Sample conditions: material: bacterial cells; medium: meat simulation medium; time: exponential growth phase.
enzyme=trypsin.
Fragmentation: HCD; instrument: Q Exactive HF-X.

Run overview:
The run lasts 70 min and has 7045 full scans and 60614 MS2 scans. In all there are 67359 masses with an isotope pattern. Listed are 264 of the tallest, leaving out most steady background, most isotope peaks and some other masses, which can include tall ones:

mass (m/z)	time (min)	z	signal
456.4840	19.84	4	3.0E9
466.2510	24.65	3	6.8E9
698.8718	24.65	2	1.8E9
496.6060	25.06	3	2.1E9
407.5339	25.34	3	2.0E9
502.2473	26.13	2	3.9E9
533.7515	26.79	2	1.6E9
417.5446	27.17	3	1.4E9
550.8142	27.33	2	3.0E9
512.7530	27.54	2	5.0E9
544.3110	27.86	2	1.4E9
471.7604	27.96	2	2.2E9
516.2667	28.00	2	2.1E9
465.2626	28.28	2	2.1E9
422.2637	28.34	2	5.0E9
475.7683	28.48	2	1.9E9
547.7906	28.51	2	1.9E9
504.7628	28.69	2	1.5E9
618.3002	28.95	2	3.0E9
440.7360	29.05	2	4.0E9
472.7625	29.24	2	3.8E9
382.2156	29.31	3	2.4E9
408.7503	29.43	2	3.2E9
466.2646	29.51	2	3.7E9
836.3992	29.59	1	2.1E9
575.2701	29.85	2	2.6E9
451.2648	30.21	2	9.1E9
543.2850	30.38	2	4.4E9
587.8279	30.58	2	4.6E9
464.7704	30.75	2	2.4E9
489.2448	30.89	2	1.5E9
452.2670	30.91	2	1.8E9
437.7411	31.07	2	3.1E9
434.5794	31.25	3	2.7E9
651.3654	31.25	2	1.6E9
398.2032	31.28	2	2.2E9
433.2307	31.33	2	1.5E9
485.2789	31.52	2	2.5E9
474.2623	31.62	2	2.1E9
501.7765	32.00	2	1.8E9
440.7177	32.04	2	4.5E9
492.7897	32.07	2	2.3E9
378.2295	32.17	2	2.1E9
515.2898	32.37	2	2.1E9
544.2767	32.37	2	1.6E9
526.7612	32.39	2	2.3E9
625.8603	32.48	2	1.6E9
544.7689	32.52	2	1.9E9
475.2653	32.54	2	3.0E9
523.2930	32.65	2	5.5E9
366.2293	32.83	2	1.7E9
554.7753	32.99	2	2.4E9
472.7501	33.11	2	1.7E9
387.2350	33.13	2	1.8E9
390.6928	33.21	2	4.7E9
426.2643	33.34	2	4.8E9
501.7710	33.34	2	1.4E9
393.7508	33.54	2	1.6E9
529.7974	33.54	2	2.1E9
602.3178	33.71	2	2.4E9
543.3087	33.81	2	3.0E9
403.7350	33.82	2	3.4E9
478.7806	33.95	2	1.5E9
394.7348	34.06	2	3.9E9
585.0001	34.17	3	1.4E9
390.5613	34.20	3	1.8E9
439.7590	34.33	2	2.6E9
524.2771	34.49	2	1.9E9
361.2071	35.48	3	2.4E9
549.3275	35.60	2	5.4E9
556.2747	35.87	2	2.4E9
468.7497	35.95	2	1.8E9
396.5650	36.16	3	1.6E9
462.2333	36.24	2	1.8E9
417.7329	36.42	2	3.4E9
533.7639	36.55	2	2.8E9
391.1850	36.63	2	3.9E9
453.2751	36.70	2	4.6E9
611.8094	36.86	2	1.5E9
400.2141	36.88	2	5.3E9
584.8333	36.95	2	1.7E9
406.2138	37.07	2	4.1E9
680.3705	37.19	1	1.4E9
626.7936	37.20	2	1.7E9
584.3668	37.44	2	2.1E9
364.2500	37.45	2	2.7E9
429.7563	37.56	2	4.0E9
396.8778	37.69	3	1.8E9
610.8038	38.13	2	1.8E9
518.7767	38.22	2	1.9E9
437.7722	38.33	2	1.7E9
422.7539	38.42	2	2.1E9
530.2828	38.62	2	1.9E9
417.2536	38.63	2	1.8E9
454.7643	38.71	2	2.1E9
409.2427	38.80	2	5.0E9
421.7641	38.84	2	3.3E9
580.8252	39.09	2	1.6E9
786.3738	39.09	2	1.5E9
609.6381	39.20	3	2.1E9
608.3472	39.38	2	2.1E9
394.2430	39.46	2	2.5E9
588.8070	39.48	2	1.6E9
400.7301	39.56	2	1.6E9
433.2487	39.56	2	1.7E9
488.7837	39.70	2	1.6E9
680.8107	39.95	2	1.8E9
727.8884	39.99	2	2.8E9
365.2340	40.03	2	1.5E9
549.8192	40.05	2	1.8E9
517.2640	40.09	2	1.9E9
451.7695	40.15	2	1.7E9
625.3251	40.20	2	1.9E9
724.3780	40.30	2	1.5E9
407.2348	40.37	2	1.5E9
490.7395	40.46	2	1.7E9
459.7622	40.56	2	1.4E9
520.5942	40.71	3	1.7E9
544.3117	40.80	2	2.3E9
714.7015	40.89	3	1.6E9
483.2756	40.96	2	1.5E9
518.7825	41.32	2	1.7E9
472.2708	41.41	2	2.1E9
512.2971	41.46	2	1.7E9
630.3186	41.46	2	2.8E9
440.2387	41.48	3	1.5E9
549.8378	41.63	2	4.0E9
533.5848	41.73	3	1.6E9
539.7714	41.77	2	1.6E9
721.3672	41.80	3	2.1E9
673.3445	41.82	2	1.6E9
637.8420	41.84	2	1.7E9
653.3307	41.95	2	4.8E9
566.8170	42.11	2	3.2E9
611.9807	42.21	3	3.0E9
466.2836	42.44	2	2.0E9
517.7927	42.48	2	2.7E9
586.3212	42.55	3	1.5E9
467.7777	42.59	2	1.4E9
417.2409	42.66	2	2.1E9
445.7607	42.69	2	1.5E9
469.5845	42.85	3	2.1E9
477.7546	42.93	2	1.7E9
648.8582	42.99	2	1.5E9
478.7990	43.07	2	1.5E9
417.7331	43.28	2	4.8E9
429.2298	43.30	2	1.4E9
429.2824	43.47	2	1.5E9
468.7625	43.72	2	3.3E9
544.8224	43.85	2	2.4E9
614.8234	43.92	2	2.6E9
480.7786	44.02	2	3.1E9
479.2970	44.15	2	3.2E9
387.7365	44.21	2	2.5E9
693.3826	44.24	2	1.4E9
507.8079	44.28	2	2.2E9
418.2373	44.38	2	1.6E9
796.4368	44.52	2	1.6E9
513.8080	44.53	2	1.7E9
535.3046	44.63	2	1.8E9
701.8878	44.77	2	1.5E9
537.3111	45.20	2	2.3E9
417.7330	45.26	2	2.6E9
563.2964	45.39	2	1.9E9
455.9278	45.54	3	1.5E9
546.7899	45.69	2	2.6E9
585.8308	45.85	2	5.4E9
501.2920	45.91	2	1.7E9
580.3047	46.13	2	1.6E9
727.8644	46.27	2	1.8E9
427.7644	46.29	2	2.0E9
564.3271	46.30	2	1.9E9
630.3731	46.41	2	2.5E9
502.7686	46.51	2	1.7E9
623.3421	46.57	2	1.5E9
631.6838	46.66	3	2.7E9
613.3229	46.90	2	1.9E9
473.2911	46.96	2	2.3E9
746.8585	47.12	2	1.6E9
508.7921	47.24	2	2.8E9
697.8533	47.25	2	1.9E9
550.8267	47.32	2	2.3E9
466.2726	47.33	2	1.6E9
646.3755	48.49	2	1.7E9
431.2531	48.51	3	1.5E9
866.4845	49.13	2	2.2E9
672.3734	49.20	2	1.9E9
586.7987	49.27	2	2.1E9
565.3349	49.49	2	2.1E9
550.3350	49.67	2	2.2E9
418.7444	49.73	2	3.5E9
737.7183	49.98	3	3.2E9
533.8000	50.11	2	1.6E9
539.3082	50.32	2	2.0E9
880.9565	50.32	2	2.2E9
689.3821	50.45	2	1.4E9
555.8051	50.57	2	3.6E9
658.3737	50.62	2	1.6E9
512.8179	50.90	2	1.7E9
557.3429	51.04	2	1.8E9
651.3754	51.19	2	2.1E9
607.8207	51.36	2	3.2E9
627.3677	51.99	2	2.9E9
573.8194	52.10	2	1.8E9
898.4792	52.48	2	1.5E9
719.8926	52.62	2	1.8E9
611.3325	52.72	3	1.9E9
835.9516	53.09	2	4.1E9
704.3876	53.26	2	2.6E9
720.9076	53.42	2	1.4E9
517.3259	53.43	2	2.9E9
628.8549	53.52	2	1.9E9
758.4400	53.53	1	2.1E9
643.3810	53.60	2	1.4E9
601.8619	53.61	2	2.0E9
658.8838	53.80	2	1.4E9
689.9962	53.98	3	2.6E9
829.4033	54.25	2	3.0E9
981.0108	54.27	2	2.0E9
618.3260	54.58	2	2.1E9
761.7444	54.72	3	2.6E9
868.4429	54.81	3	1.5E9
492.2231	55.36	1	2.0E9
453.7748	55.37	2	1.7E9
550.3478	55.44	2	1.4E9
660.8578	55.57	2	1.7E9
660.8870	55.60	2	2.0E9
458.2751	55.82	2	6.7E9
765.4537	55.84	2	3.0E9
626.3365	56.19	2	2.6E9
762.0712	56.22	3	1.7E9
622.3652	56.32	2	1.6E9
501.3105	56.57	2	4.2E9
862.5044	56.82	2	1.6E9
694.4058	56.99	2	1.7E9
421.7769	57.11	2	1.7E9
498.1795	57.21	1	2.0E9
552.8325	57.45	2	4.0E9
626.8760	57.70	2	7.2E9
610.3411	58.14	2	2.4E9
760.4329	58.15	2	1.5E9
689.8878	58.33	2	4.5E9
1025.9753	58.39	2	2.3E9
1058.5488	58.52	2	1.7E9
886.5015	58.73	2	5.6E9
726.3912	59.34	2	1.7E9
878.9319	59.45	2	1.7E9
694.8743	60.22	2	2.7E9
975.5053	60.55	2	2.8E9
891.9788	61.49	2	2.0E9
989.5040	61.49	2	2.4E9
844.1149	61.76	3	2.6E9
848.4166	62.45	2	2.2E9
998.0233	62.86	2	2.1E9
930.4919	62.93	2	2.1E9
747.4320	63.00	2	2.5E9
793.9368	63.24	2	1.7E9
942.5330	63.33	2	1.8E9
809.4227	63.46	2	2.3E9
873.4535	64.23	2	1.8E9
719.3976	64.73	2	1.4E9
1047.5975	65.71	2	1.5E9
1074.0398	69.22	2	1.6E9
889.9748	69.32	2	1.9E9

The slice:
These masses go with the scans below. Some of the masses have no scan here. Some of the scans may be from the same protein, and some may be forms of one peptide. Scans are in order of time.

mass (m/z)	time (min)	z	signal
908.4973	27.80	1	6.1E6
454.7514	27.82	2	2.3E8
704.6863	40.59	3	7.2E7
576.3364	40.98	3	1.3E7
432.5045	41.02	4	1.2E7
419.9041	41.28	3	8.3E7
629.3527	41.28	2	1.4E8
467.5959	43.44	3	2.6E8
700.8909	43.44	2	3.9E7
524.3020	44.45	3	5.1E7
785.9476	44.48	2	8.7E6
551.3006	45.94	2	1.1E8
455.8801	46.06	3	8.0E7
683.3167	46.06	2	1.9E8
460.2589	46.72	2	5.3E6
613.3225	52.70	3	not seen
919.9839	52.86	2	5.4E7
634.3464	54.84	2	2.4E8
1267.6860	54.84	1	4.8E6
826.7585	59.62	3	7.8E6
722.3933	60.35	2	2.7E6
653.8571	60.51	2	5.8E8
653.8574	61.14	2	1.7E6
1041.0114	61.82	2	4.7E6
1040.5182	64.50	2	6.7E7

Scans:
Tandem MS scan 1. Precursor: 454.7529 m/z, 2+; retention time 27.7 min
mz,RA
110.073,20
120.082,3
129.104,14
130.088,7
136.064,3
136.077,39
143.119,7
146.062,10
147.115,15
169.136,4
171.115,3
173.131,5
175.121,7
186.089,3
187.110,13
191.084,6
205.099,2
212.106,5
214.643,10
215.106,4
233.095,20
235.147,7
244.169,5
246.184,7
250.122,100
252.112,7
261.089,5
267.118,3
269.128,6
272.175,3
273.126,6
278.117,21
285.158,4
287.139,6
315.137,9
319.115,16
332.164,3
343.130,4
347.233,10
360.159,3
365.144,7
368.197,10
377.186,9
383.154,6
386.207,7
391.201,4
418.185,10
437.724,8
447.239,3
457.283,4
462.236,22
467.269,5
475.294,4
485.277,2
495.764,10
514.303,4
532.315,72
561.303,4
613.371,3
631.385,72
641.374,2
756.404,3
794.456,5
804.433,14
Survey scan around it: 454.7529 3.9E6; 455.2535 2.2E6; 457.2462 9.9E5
Fragment annotation:
mz,ion
147.115,y(1) +K
246.184,y(2) +V
347.233,y(3) +T
475.294,y(4) +Q
532.315,y(5) +G
631.385,y(6) +V
794.456,y(7) +Y
278.117,b(2) +NY
377.186,b(3) +V
129.104,y(1)-H2O
130.088,y(1)-NH3
457.283,y(4)-H2O
514.303,y(5)-H2O
613.371,y(6)-H2O
261.089,b(2)-NH3
360.159,b(3)-NH3
250.122,a(2)
186.089,int GQ
269.128,int GQT-H2O
285.158,int VGQ
287.139,int GQT
386.207,int VGQT
136.077,Imm-Y
Peptide candidates:
1. NYVGQTVK	high
Source protein: Asparagine--tRNA ligase (asnS, A0A9Q3SYT0)

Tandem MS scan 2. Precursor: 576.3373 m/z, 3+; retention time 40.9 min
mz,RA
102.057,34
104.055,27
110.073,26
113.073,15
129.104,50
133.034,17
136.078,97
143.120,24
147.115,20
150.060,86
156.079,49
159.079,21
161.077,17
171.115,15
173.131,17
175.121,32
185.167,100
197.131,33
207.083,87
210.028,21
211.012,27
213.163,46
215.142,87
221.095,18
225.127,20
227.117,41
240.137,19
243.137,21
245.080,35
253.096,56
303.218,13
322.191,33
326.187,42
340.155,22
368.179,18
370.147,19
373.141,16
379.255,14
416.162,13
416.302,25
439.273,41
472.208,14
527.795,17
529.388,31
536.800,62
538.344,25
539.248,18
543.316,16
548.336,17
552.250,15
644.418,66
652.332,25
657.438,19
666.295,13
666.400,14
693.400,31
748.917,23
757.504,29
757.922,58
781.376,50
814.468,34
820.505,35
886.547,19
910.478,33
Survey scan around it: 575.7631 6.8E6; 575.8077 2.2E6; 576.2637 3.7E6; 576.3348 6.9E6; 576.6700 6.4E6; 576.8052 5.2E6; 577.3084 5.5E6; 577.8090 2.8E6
Fragment annotation:
mz,ion
175.121,y(1) +R
303.218,y(2) +K
416.302,y(3) +L
529.388,y(4) +I
644.418,y(5) +D
757.504,y(6) +L
379.255,y(6)++
886.547,y(7) +E
693.400,y(11)++
757.922,y(12)++ +E
814.468,y(13)++ +L
543.316,y(13)+++
213.163,b(2) +VL
748.917,y(12)-H2O++
185.167,a(2)
102.057,Imm-E
Peptide candidates:
1. VLEKNEQELDILKR	high
Source protein: Asparagine--tRNA ligase (asnS, A0A9Q3SYT0)

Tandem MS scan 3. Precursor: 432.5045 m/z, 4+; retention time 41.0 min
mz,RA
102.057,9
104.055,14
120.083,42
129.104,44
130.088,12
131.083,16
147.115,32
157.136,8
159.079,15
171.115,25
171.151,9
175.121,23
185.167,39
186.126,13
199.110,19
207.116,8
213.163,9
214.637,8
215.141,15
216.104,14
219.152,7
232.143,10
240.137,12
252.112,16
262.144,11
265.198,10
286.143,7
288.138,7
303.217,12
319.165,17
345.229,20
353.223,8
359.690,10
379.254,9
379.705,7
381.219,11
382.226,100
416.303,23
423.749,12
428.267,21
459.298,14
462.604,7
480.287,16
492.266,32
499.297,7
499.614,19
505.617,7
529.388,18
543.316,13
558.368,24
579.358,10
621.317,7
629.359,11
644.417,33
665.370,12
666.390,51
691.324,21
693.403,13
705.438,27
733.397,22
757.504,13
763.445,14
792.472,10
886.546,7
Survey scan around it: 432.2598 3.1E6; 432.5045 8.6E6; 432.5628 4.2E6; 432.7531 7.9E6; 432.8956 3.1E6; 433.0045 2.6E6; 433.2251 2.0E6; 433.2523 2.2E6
Same neutral mass as scan 2, in a different charge state and at about the same time. Shared peaks include scan 2's y(3), y(4), y(5), y(6), y(6)++, y(7), y(11)++ and y(13)+++.
Fragment annotation:
mz,ion
175.121,y(1) +R
303.217,y(2) +K
416.303,y(3) +L
529.388,y(4) +I
265.198,y(4)++
644.417,y(5) +D
757.504,y(6) +L
379.254,y(6)++
886.546,y(7) +E
693.403,y(11)++
462.604,y(11)+++
505.617,y(12)+++ +E
543.316,y(13)+++ +L
213.163,b(2) +VL
499.297,y(8)-NH3++
185.167,a(2)
102.057,Imm-E
Peptide candidates:
1. VLEKNEQELDILKR	high
Source protein: Asparagine--tRNA ligase (asnS, A0A9Q3SYT0)

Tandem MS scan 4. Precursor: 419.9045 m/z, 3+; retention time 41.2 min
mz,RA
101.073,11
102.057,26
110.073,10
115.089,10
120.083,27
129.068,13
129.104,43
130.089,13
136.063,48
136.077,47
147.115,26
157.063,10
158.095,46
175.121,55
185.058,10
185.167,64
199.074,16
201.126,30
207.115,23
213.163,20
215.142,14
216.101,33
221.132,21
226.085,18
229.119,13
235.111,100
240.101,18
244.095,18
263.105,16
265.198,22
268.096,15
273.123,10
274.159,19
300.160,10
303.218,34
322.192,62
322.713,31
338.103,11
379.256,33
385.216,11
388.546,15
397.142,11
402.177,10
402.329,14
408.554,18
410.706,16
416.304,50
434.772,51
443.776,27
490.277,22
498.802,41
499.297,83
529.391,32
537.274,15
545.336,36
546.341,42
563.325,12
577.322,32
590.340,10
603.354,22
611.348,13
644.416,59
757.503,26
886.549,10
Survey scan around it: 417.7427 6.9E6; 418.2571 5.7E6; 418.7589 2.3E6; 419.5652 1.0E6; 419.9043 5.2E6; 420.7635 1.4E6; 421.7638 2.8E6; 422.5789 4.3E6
Compared with scan 3, the neutral mass is about 469.30 Da lighter. Shared peaks include scan 3's y(2), y(3), y(4), y(4)++, y(5), y(6), y(6)++ and y(7).
Fragment annotation:
mz,ion
175.121,y(1) +R
303.218,y(2) +K
416.304,y(3) +L
529.391,y(4) +I
265.198,y(4)++
644.416,y(5) +D
322.713,y(5)++
757.503,y(6) +L
379.256,y(6)++
886.549,y(7) +E
443.776,y(7)++
244.095,b(2) +NE
158.095,y(1)-NH3
434.772,y(7)-H2O++
498.802,y(8)-H2O++
499.297,y(8)-NH3++
563.325,y(9)-H2O++
226.085,b(2)-H2O
216.101,a(2)
101.073,Imm-Q
102.057,Imm-E
Peptide candidates:
1. NEQELDILKR	high
Source protein: Asparagine--tRNA ligase (asnS, A0A9Q3SYT0)

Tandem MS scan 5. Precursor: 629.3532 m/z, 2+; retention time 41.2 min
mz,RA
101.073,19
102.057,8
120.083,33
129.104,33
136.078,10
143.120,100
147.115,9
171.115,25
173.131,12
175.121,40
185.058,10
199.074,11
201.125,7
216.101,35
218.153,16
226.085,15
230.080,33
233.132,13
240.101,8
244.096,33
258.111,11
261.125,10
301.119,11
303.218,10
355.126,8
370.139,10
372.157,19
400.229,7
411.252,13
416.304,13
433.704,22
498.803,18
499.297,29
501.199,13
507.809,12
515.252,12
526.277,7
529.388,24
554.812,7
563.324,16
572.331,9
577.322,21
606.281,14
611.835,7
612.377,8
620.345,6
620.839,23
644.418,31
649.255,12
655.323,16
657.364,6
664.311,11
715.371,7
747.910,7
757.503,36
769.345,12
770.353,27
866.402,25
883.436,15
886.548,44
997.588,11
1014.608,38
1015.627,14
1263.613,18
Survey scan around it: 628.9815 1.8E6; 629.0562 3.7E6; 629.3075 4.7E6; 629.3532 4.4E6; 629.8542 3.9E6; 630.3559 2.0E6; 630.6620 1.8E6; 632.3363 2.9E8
The same neutral mass as scan 4, at another charge and at about the same time. Shared peaks include scan 4's b(2), y(1), y(2), y(3), y(4), y(5), y(6) and y(7).
Fragment annotation:
mz,ion
175.121,y(1) +R
303.218,y(2) +K
416.304,y(3) +L
529.388,y(4) +I
644.418,y(5) +D
757.503,y(6) +L
886.548,y(7) +E
1014.608,y(8) +Q
507.809,y(8)++
572.331,y(9)++ +E
244.096,b(2) +NE
372.157,b(3) +Q
501.199,b(4) +E
997.588,y(8)-NH3
498.803,y(8)-H2O++
499.297,y(8)-NH3++
563.324,y(9)-H2O++
226.085,b(2)-H2O
355.126,b(3)-NH3
216.101,a(2)
620.345,precursor-H2O++
620.839,precursor-NH3++
240.101,int EQ-H2O
258.111,int EQ
101.073,Imm-Q
102.057,Imm-E
Peptide candidates:
1. NEQELDILKR	high
Source protein: Asparagine--tRNA ligase (asnS, A0A9Q3SYT0)

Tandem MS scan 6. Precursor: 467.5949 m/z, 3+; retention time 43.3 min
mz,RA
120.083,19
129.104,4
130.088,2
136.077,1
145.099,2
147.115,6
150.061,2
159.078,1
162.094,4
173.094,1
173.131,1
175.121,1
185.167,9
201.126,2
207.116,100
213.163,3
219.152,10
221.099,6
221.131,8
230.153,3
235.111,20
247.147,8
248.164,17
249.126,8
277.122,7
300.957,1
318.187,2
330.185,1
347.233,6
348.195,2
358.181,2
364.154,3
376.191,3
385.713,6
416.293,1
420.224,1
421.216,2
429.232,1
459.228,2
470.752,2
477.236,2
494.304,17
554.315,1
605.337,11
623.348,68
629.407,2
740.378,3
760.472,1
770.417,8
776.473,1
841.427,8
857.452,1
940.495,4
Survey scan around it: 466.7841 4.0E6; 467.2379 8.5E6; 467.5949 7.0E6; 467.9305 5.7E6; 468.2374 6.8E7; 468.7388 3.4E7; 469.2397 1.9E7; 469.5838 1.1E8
Fragment annotation:
mz,ion
175.121,y(1) +R
554.315,y(4) +EHI
740.378,y(6) +GE
841.427,y(7) +T
421.216,y(7)++
940.495,y(8) +V
470.752,y(8)++
213.163,b(2) +LV
185.167,a(2)
120.083,Imm-F
Peptide candidates:
1. LVTFVTGEEHIR	fairly high
Source protein: Asparagine--tRNA ligase (asnS, A0A9Q3SYT0)

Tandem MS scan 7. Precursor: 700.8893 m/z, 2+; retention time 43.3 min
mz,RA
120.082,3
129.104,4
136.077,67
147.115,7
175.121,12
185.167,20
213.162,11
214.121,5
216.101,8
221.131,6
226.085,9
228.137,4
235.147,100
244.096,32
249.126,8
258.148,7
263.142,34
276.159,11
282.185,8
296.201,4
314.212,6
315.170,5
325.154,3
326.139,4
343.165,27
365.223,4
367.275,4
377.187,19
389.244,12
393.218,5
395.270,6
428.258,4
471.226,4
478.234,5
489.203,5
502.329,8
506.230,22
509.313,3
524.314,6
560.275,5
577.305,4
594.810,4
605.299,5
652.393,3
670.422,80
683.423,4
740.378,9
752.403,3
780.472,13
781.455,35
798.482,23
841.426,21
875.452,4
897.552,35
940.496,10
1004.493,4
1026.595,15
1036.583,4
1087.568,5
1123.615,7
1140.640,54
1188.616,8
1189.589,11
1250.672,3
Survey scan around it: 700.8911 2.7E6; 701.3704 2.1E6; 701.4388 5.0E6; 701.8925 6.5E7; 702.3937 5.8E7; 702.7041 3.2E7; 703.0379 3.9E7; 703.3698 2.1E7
Same neutral mass as scan 6, at another charge and at about the same time. Shared peaks include that scan's b(2), y(1), y(6), y(7) and y(8).
Fragment annotation:
mz,ion
175.121,y(1) +R
740.378,y(6)
841.426,y(7) +T
940.496,y(8) +V
1087.568,y(9) +F
1188.616,y(10) +T
594.810,y(10)++
213.162,b(2) +LV
314.212,b(3) +T
296.201,b(3)-H2O
185.167,a(2)
120.082,Imm-F
Peptide candidates:
1. LVTFVTGEEHIR	fairly high
Source protein: Asparagine--tRNA ligase (asnS, A0A9Q3SYT0)

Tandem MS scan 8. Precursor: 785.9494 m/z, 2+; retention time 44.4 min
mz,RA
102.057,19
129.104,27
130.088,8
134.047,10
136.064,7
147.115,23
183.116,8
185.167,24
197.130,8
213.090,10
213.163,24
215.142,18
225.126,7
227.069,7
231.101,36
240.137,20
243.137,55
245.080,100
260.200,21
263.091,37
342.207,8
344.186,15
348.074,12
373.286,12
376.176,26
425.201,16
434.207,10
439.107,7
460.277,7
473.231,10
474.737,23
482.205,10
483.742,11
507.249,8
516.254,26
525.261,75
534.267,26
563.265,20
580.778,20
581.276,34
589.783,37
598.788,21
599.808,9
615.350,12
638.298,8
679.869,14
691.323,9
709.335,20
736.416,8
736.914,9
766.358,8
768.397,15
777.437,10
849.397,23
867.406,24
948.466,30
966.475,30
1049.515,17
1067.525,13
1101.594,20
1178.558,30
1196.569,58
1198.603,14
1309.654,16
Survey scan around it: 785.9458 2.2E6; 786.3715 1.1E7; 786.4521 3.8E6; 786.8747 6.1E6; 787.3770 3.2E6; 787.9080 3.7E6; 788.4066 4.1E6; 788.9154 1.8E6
Against scan 3, the neutral mass is about 156.10 Da lighter. Recurring here: that scan's b(2). Moved by the same mass, divided by the ion's charge: scan 3's y(2) to 147.115 (y(1) here), y(3) to 260.200 (y(2) here), y(4) to 373.286 (y(3) here), y(11)++ to 615.350 (y(10)++ here).
Fragment annotation:
mz,ion
147.115,y(1) +K
260.200,y(2) +L
373.286,y(3) +I
1101.594,y(9)
615.350,y(10)++ +K
679.869,y(11)++ +E
736.416,y(12)++ +L
213.163,b(2) +VL
342.207,b(3) +E
1198.603,b(10)
599.808,b(10)++
129.104,y(1)-H2O
130.088,y(1)-NH3
185.167,a(2)
777.437,precursor-NH3++
102.057,Imm-E
736.914,y(12)++ M+1
Peptide candidates:
1. VLEKNEQELDILK	high
Source protein: Asparagine--tRNA ligase (asnS, A0A9Q3SYT0)
Further peaks fit a co-eluting peptide: EGGHTVGAGTVTEIED/2 at m/z 786.37, with y(1) 134.047, y(2) 263.091, y(3) 376.176, b(5) 482.205, b(6) 581.276, b(7) 638.298, b(8) 709.335, b(9) 766.358, b(10) 867.406, b(11) 966.475, b(12) 1067.525, b(13) 1196.569, b(14) 1309.654

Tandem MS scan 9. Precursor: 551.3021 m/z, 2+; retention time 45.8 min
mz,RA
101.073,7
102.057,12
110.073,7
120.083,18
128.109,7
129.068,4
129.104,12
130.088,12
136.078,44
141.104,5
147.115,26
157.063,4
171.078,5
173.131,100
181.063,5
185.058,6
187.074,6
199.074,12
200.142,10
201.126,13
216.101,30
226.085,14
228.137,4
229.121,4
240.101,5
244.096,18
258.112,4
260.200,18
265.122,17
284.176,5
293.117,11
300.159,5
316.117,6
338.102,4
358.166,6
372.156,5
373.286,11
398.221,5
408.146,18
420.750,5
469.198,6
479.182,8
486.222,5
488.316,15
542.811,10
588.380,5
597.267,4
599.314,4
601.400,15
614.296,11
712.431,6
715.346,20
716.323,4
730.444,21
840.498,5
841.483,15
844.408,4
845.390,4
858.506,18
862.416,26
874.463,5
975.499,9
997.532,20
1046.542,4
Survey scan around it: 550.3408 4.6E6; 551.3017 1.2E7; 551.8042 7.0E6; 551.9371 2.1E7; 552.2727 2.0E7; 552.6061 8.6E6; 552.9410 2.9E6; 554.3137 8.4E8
Against scan 4, this peptide measures about 156.10 Da lighter. The peaks in common include that scan's b(2). Moved by the same mass: that scan's y(2) to 147.115 (y(1) here), y(3) to 260.200 (y(2) here), y(4) to 373.286 (y(3) here), y(5) to 488.316 (y(4) here), y(6) to 601.400 (y(5) here).
Fragment annotation:
mz,ion
147.115,y(1) +K
260.200,y(2) +L
373.286,y(3) +I
488.316,y(4) +D
601.400,y(5) +L
730.444,y(6) +E
858.506,y(7) +Q
244.096,b(2) +NE
372.156,b(3) +Q
129.104,y(1)-H2O
130.088,y(1)-NH3
712.431,y(6)-H2O
840.498,y(7)-H2O
841.483,y(7)-NH3
420.750,y(7)-H2O++
226.085,b(2)-H2O
216.101,a(2)
358.166,int ELD
101.073,Imm-Q
102.057,Imm-E
Peptide candidates:
1. NEQELDILK	high
Source protein: Asparagine--tRNA ligase (asnS, A0A9Q3SYT0)
Further peaks fit a co-eluting peptide: SIYEDALFTSENHK/3 at m/z 551.94, with b(2) 201.126, y(2) 284.176, y(3) 398.221, y(5) 614.296, y(6) 715.346, y(7) 862.416, y(8) 975.499, y(9) 1046.542

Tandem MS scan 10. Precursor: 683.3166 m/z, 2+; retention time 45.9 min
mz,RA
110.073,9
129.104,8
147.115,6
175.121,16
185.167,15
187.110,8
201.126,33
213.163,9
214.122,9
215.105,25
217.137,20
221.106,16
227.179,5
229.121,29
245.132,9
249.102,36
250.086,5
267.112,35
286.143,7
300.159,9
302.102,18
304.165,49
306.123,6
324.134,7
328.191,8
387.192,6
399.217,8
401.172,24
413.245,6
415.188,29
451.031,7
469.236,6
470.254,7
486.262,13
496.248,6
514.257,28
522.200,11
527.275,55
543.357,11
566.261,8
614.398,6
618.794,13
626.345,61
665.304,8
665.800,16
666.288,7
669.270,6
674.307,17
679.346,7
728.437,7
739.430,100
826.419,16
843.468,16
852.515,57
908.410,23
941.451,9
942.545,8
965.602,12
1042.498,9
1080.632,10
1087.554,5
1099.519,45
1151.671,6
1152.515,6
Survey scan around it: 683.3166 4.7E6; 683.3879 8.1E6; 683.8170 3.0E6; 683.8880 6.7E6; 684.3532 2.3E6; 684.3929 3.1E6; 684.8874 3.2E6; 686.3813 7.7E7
Fragment annotation:
mz,ion
175.121,y(1) +R
304.165,y(2) +E
566.261,y(4) +FD
679.346,y(5) +L
826.419,y(6) +F
941.451,y(7) +D
1042.498,y(8) +T
1099.519,y(9) +G
618.794,y(10)++ +H
267.112,b(2) +EH
324.134,b(3) +G
249.102,b(2)-H2O
306.123,b(3)-H2O
522.200,b(5)-H2O
669.270,b(6)-H2O
674.307,precursor-H2O++
110.073,Imm-H
Peptide candidates:
1. EHGTDFLFDER	high
Source protein: Asparagine--tRNA ligase (asnS, A0A9Q3SYT0)
Further peaks fit a co-eluting peptide: VDADLIIVGAHSR/2 at m/z 683.39, with b(2) 215.105, b(3) 286.143, y(3) 399.217, b(4) 401.172, y(4) 470.254, b(5) 514.257, y(5) 527.275, y(6) 626.345, y(7) 739.430, y(8) 852.515, y(9) 965.602, y(10) 1080.632, y(11) 1151.671

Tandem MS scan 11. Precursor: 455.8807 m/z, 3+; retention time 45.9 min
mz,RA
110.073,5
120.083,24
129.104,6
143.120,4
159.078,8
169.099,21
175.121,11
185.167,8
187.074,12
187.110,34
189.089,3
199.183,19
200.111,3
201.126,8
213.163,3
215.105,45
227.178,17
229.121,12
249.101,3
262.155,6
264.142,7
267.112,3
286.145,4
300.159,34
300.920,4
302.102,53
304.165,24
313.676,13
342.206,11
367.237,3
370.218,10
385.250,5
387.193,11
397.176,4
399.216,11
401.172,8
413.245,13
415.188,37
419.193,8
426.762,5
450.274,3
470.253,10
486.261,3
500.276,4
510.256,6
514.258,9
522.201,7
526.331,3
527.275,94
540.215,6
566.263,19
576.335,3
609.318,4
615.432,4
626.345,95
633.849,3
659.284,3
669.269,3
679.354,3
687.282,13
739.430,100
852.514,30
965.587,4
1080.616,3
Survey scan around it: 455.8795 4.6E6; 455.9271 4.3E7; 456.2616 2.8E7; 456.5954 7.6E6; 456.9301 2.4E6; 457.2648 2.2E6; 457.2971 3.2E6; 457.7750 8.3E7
The same neutral mass as scan 10, in a different charge state and at about the same time. Recurring here: scan 10's b(2), y(1), y(2), y(4) and y(5).
Fragment annotation:
mz,ion
175.121,y(1) +R
304.165,y(2) +E
419.193,y(3) +D
566.263,y(4) +F
679.354,y(5) +L
267.112,b(2) +EH
540.215,b(5) +GTD
687.282,b(6) +F
249.101,b(2)-H2O
522.201,b(5)-H2O
669.269,b(6)-H2O
659.284,a(6)
110.073,Imm-H
120.083,Imm-F
Peptide candidates:
1. EHGTDFLFDER	fairly high
Source protein: Asparagine--tRNA ligase (asnS, A0A9Q3SYT0)
Further peaks fit a co-eluting peptide: VDADLIIVGAHSR/3 at m/z 455.93, with b(2) 215.105, y(2) 262.155, b(3) 286.145, y(3) 399.216, b(4) 401.172, y(4) 470.253, b(5) 514.258, y(5) 527.275, y(6) 626.345, y(7) 739.430, y(8) 852.514

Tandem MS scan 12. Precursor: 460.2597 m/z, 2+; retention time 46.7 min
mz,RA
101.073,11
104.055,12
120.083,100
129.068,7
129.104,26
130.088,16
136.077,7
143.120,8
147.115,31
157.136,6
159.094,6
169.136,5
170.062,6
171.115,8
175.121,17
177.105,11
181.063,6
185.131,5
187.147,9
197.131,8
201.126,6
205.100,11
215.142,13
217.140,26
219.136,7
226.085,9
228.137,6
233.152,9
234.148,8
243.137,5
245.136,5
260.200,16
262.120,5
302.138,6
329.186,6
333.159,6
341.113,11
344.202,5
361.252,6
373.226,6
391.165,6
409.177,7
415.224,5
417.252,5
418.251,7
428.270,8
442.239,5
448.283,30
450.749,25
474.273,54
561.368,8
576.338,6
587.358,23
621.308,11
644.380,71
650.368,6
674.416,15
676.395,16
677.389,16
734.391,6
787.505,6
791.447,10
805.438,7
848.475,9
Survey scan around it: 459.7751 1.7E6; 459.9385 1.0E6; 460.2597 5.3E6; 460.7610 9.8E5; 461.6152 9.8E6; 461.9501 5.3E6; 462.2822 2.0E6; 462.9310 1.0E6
Fragment annotation:
mz,ion
175.121,y(1) +R
417.252,y(3) +LE
474.273,y(4) +G
587.358,y(5) +L
644.380,y(6) +G
791.447,y(7) +F
848.475,y(8) +G
129.068,b(2) +AG
333.159,b(4) +FG
101.073,a(2)
228.137,int GLG
262.120,int GFG
120.083,Imm-F
Peptide candidates:
1. AGFGLGLER	high
Source protein: Asparagine--tRNA ligase (asnS, A0A9Q3SYT0)

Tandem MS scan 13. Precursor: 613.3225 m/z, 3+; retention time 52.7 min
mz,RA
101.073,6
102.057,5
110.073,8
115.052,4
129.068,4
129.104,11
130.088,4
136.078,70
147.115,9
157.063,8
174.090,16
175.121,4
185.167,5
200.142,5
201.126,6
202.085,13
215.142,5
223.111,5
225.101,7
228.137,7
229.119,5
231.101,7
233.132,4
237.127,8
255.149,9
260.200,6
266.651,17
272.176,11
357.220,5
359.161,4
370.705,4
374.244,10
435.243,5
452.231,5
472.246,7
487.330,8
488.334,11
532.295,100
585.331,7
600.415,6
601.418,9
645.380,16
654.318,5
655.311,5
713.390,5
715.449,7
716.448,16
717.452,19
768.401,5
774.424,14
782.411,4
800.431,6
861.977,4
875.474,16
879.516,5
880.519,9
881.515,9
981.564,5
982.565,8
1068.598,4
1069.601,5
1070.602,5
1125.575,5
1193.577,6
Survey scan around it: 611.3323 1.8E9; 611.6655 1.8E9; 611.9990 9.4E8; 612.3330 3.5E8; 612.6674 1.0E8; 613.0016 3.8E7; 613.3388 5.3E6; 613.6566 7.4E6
Fragment annotation:
mz,ion
175.121,y(1) +R
272.176,y(2) +P
435.243,y(3) +Y
532.295,y(4) +P
266.651,y(4)++
645.380,y(5) +L
774.424,y(6) +E
875.474,y(7) +T
1125.575,y(9) +SY
359.161,b(3) +DKD
472.246,b(4) +L
585.331,b(5) +L
713.390,b(6) +Q
800.431,b(7) +S
1193.577,b(10) +YTE
255.149,y(2)-NH3
782.411,b(7)-H2O
201.126,int DL-CO
229.119,int DL
231.101,int TE
357.220,int KDL
101.073,Imm-Q
102.057,Imm-E
136.078,Imm-Y
Peptide candidates:
1. DKDLLQSYTELPYPR	high
Source protein: Asparagine--tRNA ligase (asnS, A0A9Q3SYT0)

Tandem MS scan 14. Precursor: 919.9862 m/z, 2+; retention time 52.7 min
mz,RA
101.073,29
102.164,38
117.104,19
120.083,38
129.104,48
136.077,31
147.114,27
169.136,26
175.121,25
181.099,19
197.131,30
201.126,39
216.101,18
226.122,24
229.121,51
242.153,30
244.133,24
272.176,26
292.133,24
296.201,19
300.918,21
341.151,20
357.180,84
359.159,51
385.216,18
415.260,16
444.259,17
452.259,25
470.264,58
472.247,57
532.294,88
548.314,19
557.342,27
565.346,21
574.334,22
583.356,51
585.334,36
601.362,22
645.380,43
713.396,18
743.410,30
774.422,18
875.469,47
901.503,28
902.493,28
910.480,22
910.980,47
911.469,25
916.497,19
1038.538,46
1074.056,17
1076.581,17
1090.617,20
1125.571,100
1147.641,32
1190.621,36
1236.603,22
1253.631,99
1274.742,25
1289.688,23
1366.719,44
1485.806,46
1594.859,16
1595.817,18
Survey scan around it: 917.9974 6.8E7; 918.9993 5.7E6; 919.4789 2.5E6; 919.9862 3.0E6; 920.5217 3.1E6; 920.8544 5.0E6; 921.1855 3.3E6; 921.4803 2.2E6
Fragment annotation:
mz,ion
175.121,y(1) +R
272.176,y(2) +P
532.294,y(4) +PY
645.380,y(5) +L
774.422,y(6) +E
875.469,y(7) +T
1038.538,y(8) +Y
1125.571,y(9) +S
1253.631,y(10) +Q
1366.719,y(11) +L
244.133,b(2) +DK
359.159,b(3) +D
472.247,b(4) +L
585.334,b(5) +L
713.396,b(6) +Q
1236.603,y(10)-NH3
226.122,b(2)-H2O
341.151,b(3)-H2O
910.480,precursor-H2O++
910.980,precursor-NH3++
470.264,int DLLQ
101.073,Imm-Q
136.077,Imm-Y
Peptide candidates:
1. DKDLLQSYTELPYPR with an M+1 precursor	high
Source protein: Asparagine--tRNA ligase (asnS, A0A9Q3SYT0)

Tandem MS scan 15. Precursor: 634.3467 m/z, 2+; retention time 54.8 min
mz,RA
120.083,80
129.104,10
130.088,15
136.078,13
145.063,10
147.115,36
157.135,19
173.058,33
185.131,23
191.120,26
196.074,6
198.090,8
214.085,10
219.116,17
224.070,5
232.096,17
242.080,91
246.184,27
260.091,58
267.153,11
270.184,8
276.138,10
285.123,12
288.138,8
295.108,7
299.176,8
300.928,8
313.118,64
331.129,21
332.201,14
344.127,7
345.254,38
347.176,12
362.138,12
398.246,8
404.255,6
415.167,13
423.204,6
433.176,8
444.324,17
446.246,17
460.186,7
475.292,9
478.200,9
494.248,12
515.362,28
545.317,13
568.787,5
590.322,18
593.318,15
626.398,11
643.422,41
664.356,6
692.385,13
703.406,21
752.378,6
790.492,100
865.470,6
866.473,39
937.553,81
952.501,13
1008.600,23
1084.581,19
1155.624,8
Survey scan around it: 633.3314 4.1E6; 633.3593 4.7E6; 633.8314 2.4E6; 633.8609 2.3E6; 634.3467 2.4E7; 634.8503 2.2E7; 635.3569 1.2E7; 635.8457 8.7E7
Fragment annotation:
mz,ion
147.115,y(1) +K
246.184,y(2) +V
345.254,y(3) +V
444.324,y(4) +V
515.362,y(5) +A
643.422,y(6) +Q
790.492,y(7) +F
1008.600,y(9) +AF
173.058,b(2) +DG
260.091,b(3) +S
331.129,b(4) +A
478.200,b(5) +F
129.104,y(1)-H2O
130.088,y(1)-NH3
626.398,y(6)-NH3
242.080,b(3)-H2O
313.118,b(4)-H2O
460.186,b(5)-H2O
145.063,a(2)
232.096,a(3)
191.120,int AF-CO
219.116,int AF
270.184,int AVV
276.138,int FQ
299.176,int QAV
347.176,int FQA
398.246,int QAVV
446.246,int FQAV
494.248,int AFFQ
120.083,Imm-F
Peptide candidates:
1. DGSAFFQAVVVK	high
Source protein: Asparagine--tRNA ligase (asnS, A0A9Q3SYT0)

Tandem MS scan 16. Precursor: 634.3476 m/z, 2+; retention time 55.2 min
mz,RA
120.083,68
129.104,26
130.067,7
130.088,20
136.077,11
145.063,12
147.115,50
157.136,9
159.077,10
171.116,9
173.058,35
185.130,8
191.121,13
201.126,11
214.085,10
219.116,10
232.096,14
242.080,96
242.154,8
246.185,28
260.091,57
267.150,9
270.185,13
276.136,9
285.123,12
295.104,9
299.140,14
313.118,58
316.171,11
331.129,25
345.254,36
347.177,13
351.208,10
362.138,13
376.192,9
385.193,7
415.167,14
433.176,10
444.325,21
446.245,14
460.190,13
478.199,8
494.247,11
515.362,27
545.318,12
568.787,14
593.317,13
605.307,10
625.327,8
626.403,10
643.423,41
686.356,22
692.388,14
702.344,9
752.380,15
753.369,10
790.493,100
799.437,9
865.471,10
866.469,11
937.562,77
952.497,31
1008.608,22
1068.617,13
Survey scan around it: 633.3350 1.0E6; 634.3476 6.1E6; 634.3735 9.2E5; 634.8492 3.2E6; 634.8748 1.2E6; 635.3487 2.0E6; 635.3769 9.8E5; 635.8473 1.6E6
Same precursor as scan 15 and at about the same time. Shared peaks include that scan's y(1), y(2), y(3), y(4), y(5), y(6), y(7) and y(9).
Fragment annotation:
mz,ion
147.115,y(1) +K
246.185,y(2) +V
345.254,y(3) +V
444.325,y(4) +V
515.362,y(5) +A
643.423,y(6) +Q
790.493,y(7) +F
937.562,y(8) +F
1008.608,y(9) +A
173.058,b(2) +DG
260.091,b(3) +S
331.129,b(4) +A
478.199,b(5) +F
129.104,y(1)-H2O
130.088,y(1)-NH3
242.080,b(3)-H2O
313.118,b(4)-H2O
460.190,b(5)-H2O
145.063,a(2)
232.096,a(3)
159.077,int SA
171.116,int AV
191.121,int AF-CO
219.116,int AF
270.185,int AVV
276.136,int FQ
347.177,int FQA
446.245,int FQAV
494.247,int AFFQ
120.083,Imm-F
Peptide candidates:
1. DGSAFFQAVVVK	high
Source protein: Asparagine--tRNA ligase (asnS, A0A9Q3SYT0)

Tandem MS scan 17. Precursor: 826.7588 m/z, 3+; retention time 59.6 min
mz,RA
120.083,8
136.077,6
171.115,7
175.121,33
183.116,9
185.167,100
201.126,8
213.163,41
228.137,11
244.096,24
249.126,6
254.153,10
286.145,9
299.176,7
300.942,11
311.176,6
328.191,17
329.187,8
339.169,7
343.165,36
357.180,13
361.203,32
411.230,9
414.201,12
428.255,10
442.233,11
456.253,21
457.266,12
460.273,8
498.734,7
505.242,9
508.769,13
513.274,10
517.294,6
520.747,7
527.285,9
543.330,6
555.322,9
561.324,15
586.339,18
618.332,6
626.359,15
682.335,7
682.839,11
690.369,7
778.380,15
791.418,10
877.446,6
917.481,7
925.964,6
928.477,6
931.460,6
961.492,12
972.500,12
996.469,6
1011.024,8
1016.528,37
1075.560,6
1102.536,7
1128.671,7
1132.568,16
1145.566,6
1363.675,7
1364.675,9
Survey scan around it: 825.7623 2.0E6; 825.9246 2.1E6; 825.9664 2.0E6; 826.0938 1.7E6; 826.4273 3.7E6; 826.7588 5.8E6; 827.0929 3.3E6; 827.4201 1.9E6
Fragment annotation:
mz,ion
175.121,y(1) +R
505.242,y(5)
618.332,y(6) +I
917.481,y(9) +GEI
1363.675,y(13)
682.335,y(13)++
928.477,b(9)
136.077,Imm-Y
682.839,y(13)++ M+1
1364.675,y(13) M+1
Peptide candidates:
1. EDVVVSADLLAPEGYGEIIGGSER with an M+3 precursor	medium
Source protein: Asparagine--tRNA ligase (asnS, A0A9Q3SYT0), if the peptide is right

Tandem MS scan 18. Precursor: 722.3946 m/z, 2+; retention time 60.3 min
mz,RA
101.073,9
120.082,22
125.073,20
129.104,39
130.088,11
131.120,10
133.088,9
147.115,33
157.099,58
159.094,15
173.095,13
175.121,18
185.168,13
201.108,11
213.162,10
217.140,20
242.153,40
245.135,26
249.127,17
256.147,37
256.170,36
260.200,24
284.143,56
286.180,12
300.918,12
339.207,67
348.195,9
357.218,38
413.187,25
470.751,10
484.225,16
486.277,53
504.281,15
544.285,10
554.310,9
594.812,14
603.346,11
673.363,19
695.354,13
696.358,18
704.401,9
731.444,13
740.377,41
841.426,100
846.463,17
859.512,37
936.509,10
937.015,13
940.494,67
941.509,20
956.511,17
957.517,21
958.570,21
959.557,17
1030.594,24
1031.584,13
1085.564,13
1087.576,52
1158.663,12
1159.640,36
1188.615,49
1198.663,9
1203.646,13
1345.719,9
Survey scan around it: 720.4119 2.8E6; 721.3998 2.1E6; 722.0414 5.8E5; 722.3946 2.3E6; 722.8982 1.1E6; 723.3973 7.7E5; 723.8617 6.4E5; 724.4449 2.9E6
Compared with scan 7, this peptide measures about 43.01 Da heavier. The peaks in common include that scan's y(1), y(6), y(7), y(8), y(9), y(10) and y(10)++. Shifted by that mass: that scan's b(2) to 256.170, b(3) to 357.218.
Fragment annotation:
mz,ion
175.121,y(1) +R
554.310,y(4) +EHI
740.377,y(6) +GE
841.426,y(7) +T
940.494,y(8) +V
470.751,y(8)++
1087.576,y(9) +F
544.285,y(9)++
1188.615,y(10) +T
594.812,y(10)++
157.099,b(1) +[Carbamyl]-L
256.170,b(2) +V
357.218,b(3) +T
504.281,b(4) +F
704.401,b(6) +VT
339.207,b(3)-H2O
486.277,b(4)-H2O
129.104,a(1)
249.127,int TF
348.195,int VTF
120.082,Imm-F
Peptide candidates:
1. [Carbamyl]-LVTFVTGEEHIR	fairly high
Source protein: Asparagine--tRNA ligase (asnS, A0A9Q3SYT0)

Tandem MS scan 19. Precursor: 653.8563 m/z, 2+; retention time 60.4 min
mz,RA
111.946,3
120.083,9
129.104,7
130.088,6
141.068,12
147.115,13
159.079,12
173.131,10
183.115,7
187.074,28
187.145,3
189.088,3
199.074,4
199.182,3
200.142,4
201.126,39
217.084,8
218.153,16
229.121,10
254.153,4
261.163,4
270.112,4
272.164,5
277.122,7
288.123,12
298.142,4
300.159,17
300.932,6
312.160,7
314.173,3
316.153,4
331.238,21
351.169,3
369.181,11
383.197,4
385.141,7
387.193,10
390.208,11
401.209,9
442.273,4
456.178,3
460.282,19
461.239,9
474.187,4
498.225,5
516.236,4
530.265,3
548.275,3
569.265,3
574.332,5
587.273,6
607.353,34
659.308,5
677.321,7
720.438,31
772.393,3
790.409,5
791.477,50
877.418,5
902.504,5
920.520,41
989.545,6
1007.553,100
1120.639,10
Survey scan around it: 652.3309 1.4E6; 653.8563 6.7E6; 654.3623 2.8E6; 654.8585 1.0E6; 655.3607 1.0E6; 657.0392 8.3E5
Fragment annotation:
mz,ion
147.115,y(1) +K
218.153,y(2) +A
331.238,y(3) +L
460.282,y(4) +E
607.353,y(5) +F
720.438,y(6) +L
791.477,y(7) +A
920.520,y(8) +E
1007.553,y(9) +S
1120.639,y(10) +I
187.074,b(2) +AD
300.159,b(3) +I
387.193,b(4) +S
516.236,b(5) +E
587.273,b(6) +A
129.104,y(1)-H2O
130.088,y(1)-NH3
200.142,y(2)-H2O
201.126,y(2)-NH3
442.273,y(4)-H2O
902.504,y(8)-H2O
989.545,y(9)-H2O
369.181,b(4)-H2O
498.225,b(5)-H2O
569.265,b(6)-H2O
159.079,a(2)
272.164,a(3)
189.088,int SE-CO
199.074,int SE-H2O
217.084,int SE
229.121,int DI
261.163,int LF
270.112,int SEA-H2O
277.122,int FE
288.123,int SEA
298.142,int DIS-H2O
314.173,int EAL
316.153,int DIS
390.208,int LFE
401.209,int ISEA
120.083,Imm-F
Peptide candidates:
1. ADISEALFELAK	high
Source protein: Asparagine--tRNA ligase (asnS, A0A9Q3SYT0)

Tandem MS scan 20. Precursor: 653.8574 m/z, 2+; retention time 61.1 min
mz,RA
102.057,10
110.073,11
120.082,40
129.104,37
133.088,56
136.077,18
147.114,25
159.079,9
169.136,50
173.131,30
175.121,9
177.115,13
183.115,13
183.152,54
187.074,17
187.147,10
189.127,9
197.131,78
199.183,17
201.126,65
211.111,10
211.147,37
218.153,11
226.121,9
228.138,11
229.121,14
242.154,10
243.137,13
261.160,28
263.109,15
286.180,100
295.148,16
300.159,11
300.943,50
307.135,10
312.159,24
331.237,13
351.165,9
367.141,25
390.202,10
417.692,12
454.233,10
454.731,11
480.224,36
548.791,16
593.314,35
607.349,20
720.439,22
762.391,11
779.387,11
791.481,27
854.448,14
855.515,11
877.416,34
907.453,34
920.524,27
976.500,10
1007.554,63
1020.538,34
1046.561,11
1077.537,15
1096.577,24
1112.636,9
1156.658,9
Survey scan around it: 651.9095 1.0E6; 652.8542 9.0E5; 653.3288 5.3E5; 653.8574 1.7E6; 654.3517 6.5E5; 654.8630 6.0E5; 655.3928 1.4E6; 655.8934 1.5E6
Same precursor as scan 19. Recurring here: scan 19's y(1), y(2), y(3), y(5), y(6), y(7), y(8) and y(9).
Fragment annotation:
mz,ion
147.114,y(1) +K
218.153,y(2) +A
331.237,y(3) +L
607.349,y(5) +FE
720.439,y(6) +L
791.481,y(7) +A
920.524,y(8) +E
1007.554,y(9) +S
187.074,b(2) +AD
300.159,b(3) +I
129.104,y(1)-H2O
201.126,y(2)-NH3
159.079,a(2)
102.057,Imm-E
120.082,Imm-F
Peptide candidates:
1. ADISEALFELAK	high
Source protein: Asparagine--tRNA ligase (asnS, A0A9Q3SYT0)

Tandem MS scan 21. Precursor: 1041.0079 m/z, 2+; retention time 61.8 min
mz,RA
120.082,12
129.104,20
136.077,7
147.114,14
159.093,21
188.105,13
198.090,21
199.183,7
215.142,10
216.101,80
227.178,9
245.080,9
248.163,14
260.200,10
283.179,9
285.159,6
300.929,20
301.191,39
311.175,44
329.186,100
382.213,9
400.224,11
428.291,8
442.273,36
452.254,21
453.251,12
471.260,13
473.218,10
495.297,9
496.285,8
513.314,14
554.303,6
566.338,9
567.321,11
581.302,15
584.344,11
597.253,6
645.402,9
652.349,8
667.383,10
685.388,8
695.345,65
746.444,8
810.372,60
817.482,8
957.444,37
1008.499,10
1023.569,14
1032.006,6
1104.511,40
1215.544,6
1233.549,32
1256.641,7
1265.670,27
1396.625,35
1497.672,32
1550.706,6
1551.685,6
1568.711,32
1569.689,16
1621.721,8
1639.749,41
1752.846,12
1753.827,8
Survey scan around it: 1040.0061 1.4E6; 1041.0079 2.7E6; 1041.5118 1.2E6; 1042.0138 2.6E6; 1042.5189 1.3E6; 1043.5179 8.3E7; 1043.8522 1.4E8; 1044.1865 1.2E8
Fragment annotation:
mz,ion
147.114,y(1) +K
248.163,y(2) +T
452.254,y(4) +GF
581.302,y(5) +E
695.345,y(6) +N
810.372,y(7) +N[Deamidated]
957.444,y(8) +F
1104.511,y(9) +F
1233.549,y(10) +E
1396.625,y(11) +Y
1497.672,y(12) +T
1568.711,y(13) +A
1639.749,y(14) +A
1752.846,y(15) +I
216.101,b(2) +NT
329.186,b(3) +L
442.273,b(4) +I
513.314,b(5) +A
584.344,b(6) +A
129.104,y(1)-H2O
1215.544,y(10)-H2O
1550.706,y(13)-H2O
1551.685,y(13)-NH3
198.090,b(2)-H2O
311.175,b(3)-H2O
495.297,b(5)-H2O
496.285,b(5)-NH3
566.338,b(6)-H2O
567.321,b(6)-NH3
667.383,b(7)-H2O
188.105,a(2)
301.191,a(3)
1032.006,precursor-H2O++
199.183,int LI-CO
215.142,int TL
227.178,int LI
120.082,Imm-F
136.077,Imm-Y
Peptide candidates:
1. NTLIAATYEFFN[Deamidated]NEGFTK	fairly high
Source protein: Asparagine--tRNA ligase (asnS, A0A9Q3SYT0)

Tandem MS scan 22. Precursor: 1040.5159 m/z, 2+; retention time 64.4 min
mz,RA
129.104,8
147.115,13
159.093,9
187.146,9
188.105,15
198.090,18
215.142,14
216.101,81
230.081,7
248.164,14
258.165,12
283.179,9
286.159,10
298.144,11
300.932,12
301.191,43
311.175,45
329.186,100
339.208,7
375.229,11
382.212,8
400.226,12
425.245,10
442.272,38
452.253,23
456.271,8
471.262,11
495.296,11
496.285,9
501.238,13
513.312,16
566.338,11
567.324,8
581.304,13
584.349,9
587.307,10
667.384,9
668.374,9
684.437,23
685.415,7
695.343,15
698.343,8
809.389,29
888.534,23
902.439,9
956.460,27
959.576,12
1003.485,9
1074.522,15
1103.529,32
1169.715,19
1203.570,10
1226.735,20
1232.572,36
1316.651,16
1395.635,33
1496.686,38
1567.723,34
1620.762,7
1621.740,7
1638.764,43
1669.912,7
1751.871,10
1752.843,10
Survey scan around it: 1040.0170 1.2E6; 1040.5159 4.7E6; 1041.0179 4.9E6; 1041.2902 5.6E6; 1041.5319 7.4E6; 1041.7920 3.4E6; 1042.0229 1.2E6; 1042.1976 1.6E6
Compared with scan 21, this peptide measures about 0.98 Da lighter. Shared peaks include that scan's b(4), b(5), b(6), y(1), y(2), y(4), y(5) and y(6). Shifted by that mass: that scan's y(7) to 809.389, y(8) to 956.460, y(9) to 1103.529, y(10) to 1232.572, y(11) to 1395.635.
Fragment annotation:
mz,ion
147.115,y(1) +K
248.164,y(2) +T
452.253,y(4) +GF
581.304,y(5) +E
695.343,y(6) +N
809.389,y(7) +N
956.460,y(8) +F
1103.529,y(9) +F
1232.572,y(10) +E
1395.635,y(11) +Y
1496.686,y(12) +T
1567.723,y(13) +A
1638.764,y(14) +A
216.101,b(2) +NT
329.186,b(3) +L
442.272,b(4) +I
513.312,b(5) +A
584.349,b(6) +A
129.104,y(1)-H2O
1620.762,y(14)-H2O
1621.740,y(14)-NH3
198.090,b(2)-H2O
311.175,b(3)-H2O
425.245,b(4)-NH3
495.296,b(5)-H2O
496.285,b(5)-NH3
566.338,b(6)-H2O
567.324,b(6)-NH3
667.384,b(7)-H2O
668.374,b(7)-NH3
188.105,a(2)
301.191,a(3)
187.146,int TL-CO
215.142,int TL
Peptide candidates:
1. NTLIAATYEFFNNEGFTK	high
Source protein: Asparagine--tRNA ligase (asnS, A0A9Q3SYT0)

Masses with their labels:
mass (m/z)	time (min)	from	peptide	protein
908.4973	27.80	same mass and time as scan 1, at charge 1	NYVGQTVK	asnS
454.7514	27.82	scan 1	NYVGQTVK	asnS
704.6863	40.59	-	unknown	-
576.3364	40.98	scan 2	VLEKNEQELDILKR	asnS
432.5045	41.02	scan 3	VLEKNEQELDILKR	asnS
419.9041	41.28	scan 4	NEQELDILKR	asnS
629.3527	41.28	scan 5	NEQELDILKR	asnS
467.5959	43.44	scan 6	LVTFVTGEEHIR	asnS
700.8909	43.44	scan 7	LVTFVTGEEHIR	asnS
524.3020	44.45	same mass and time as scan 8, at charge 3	VLEKNEQELDILK	asnS
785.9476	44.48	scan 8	VLEKNEQELDILK	asnS
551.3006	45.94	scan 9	NEQELDILK	asnS
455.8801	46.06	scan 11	EHGTDFLFDER	asnS
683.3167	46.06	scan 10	EHGTDFLFDER	asnS
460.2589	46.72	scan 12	AGFGLGLER	asnS
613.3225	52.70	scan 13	DKDLLQSYTELPYPR	asnS
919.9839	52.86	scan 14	DKDLLQSYTELPYPR with an M+1 precursor	asnS
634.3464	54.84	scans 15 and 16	DGSAFFQAVVVK	asnS
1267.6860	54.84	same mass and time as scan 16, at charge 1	DGSAFFQAVVVK	asnS
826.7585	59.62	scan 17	EDVVVSADLLAPEGYGEIIGGSER with an M+3 precursor (uncertain)	asnS, if the peptide is right
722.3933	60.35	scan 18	[Carbamyl]-LVTFVTGEEHIR	asnS
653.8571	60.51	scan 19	ADISEALFELAK	asnS
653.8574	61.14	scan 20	ADISEALFELAK	asnS
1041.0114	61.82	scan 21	NTLIAATYEFFN[Deamidated]NEGFTK	asnS
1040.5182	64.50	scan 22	NTLIAATYEFFNNEGFTK	asnS

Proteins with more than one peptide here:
- Scans 1, 2, 3, 4, 5, 6, 7, 8, 9, 10, 11, 12, 13, 14, 15, 16, 18, 19, 20, 21 and 22: 12 peptides of Asparagine--tRNA ligase (asnS, A0A9Q3SYT0). These scans cover residues 15-22, 43-66, 112-122, 139-156, 254-282 and 401-421 of its 435 residues. Scan 17 may belong here too.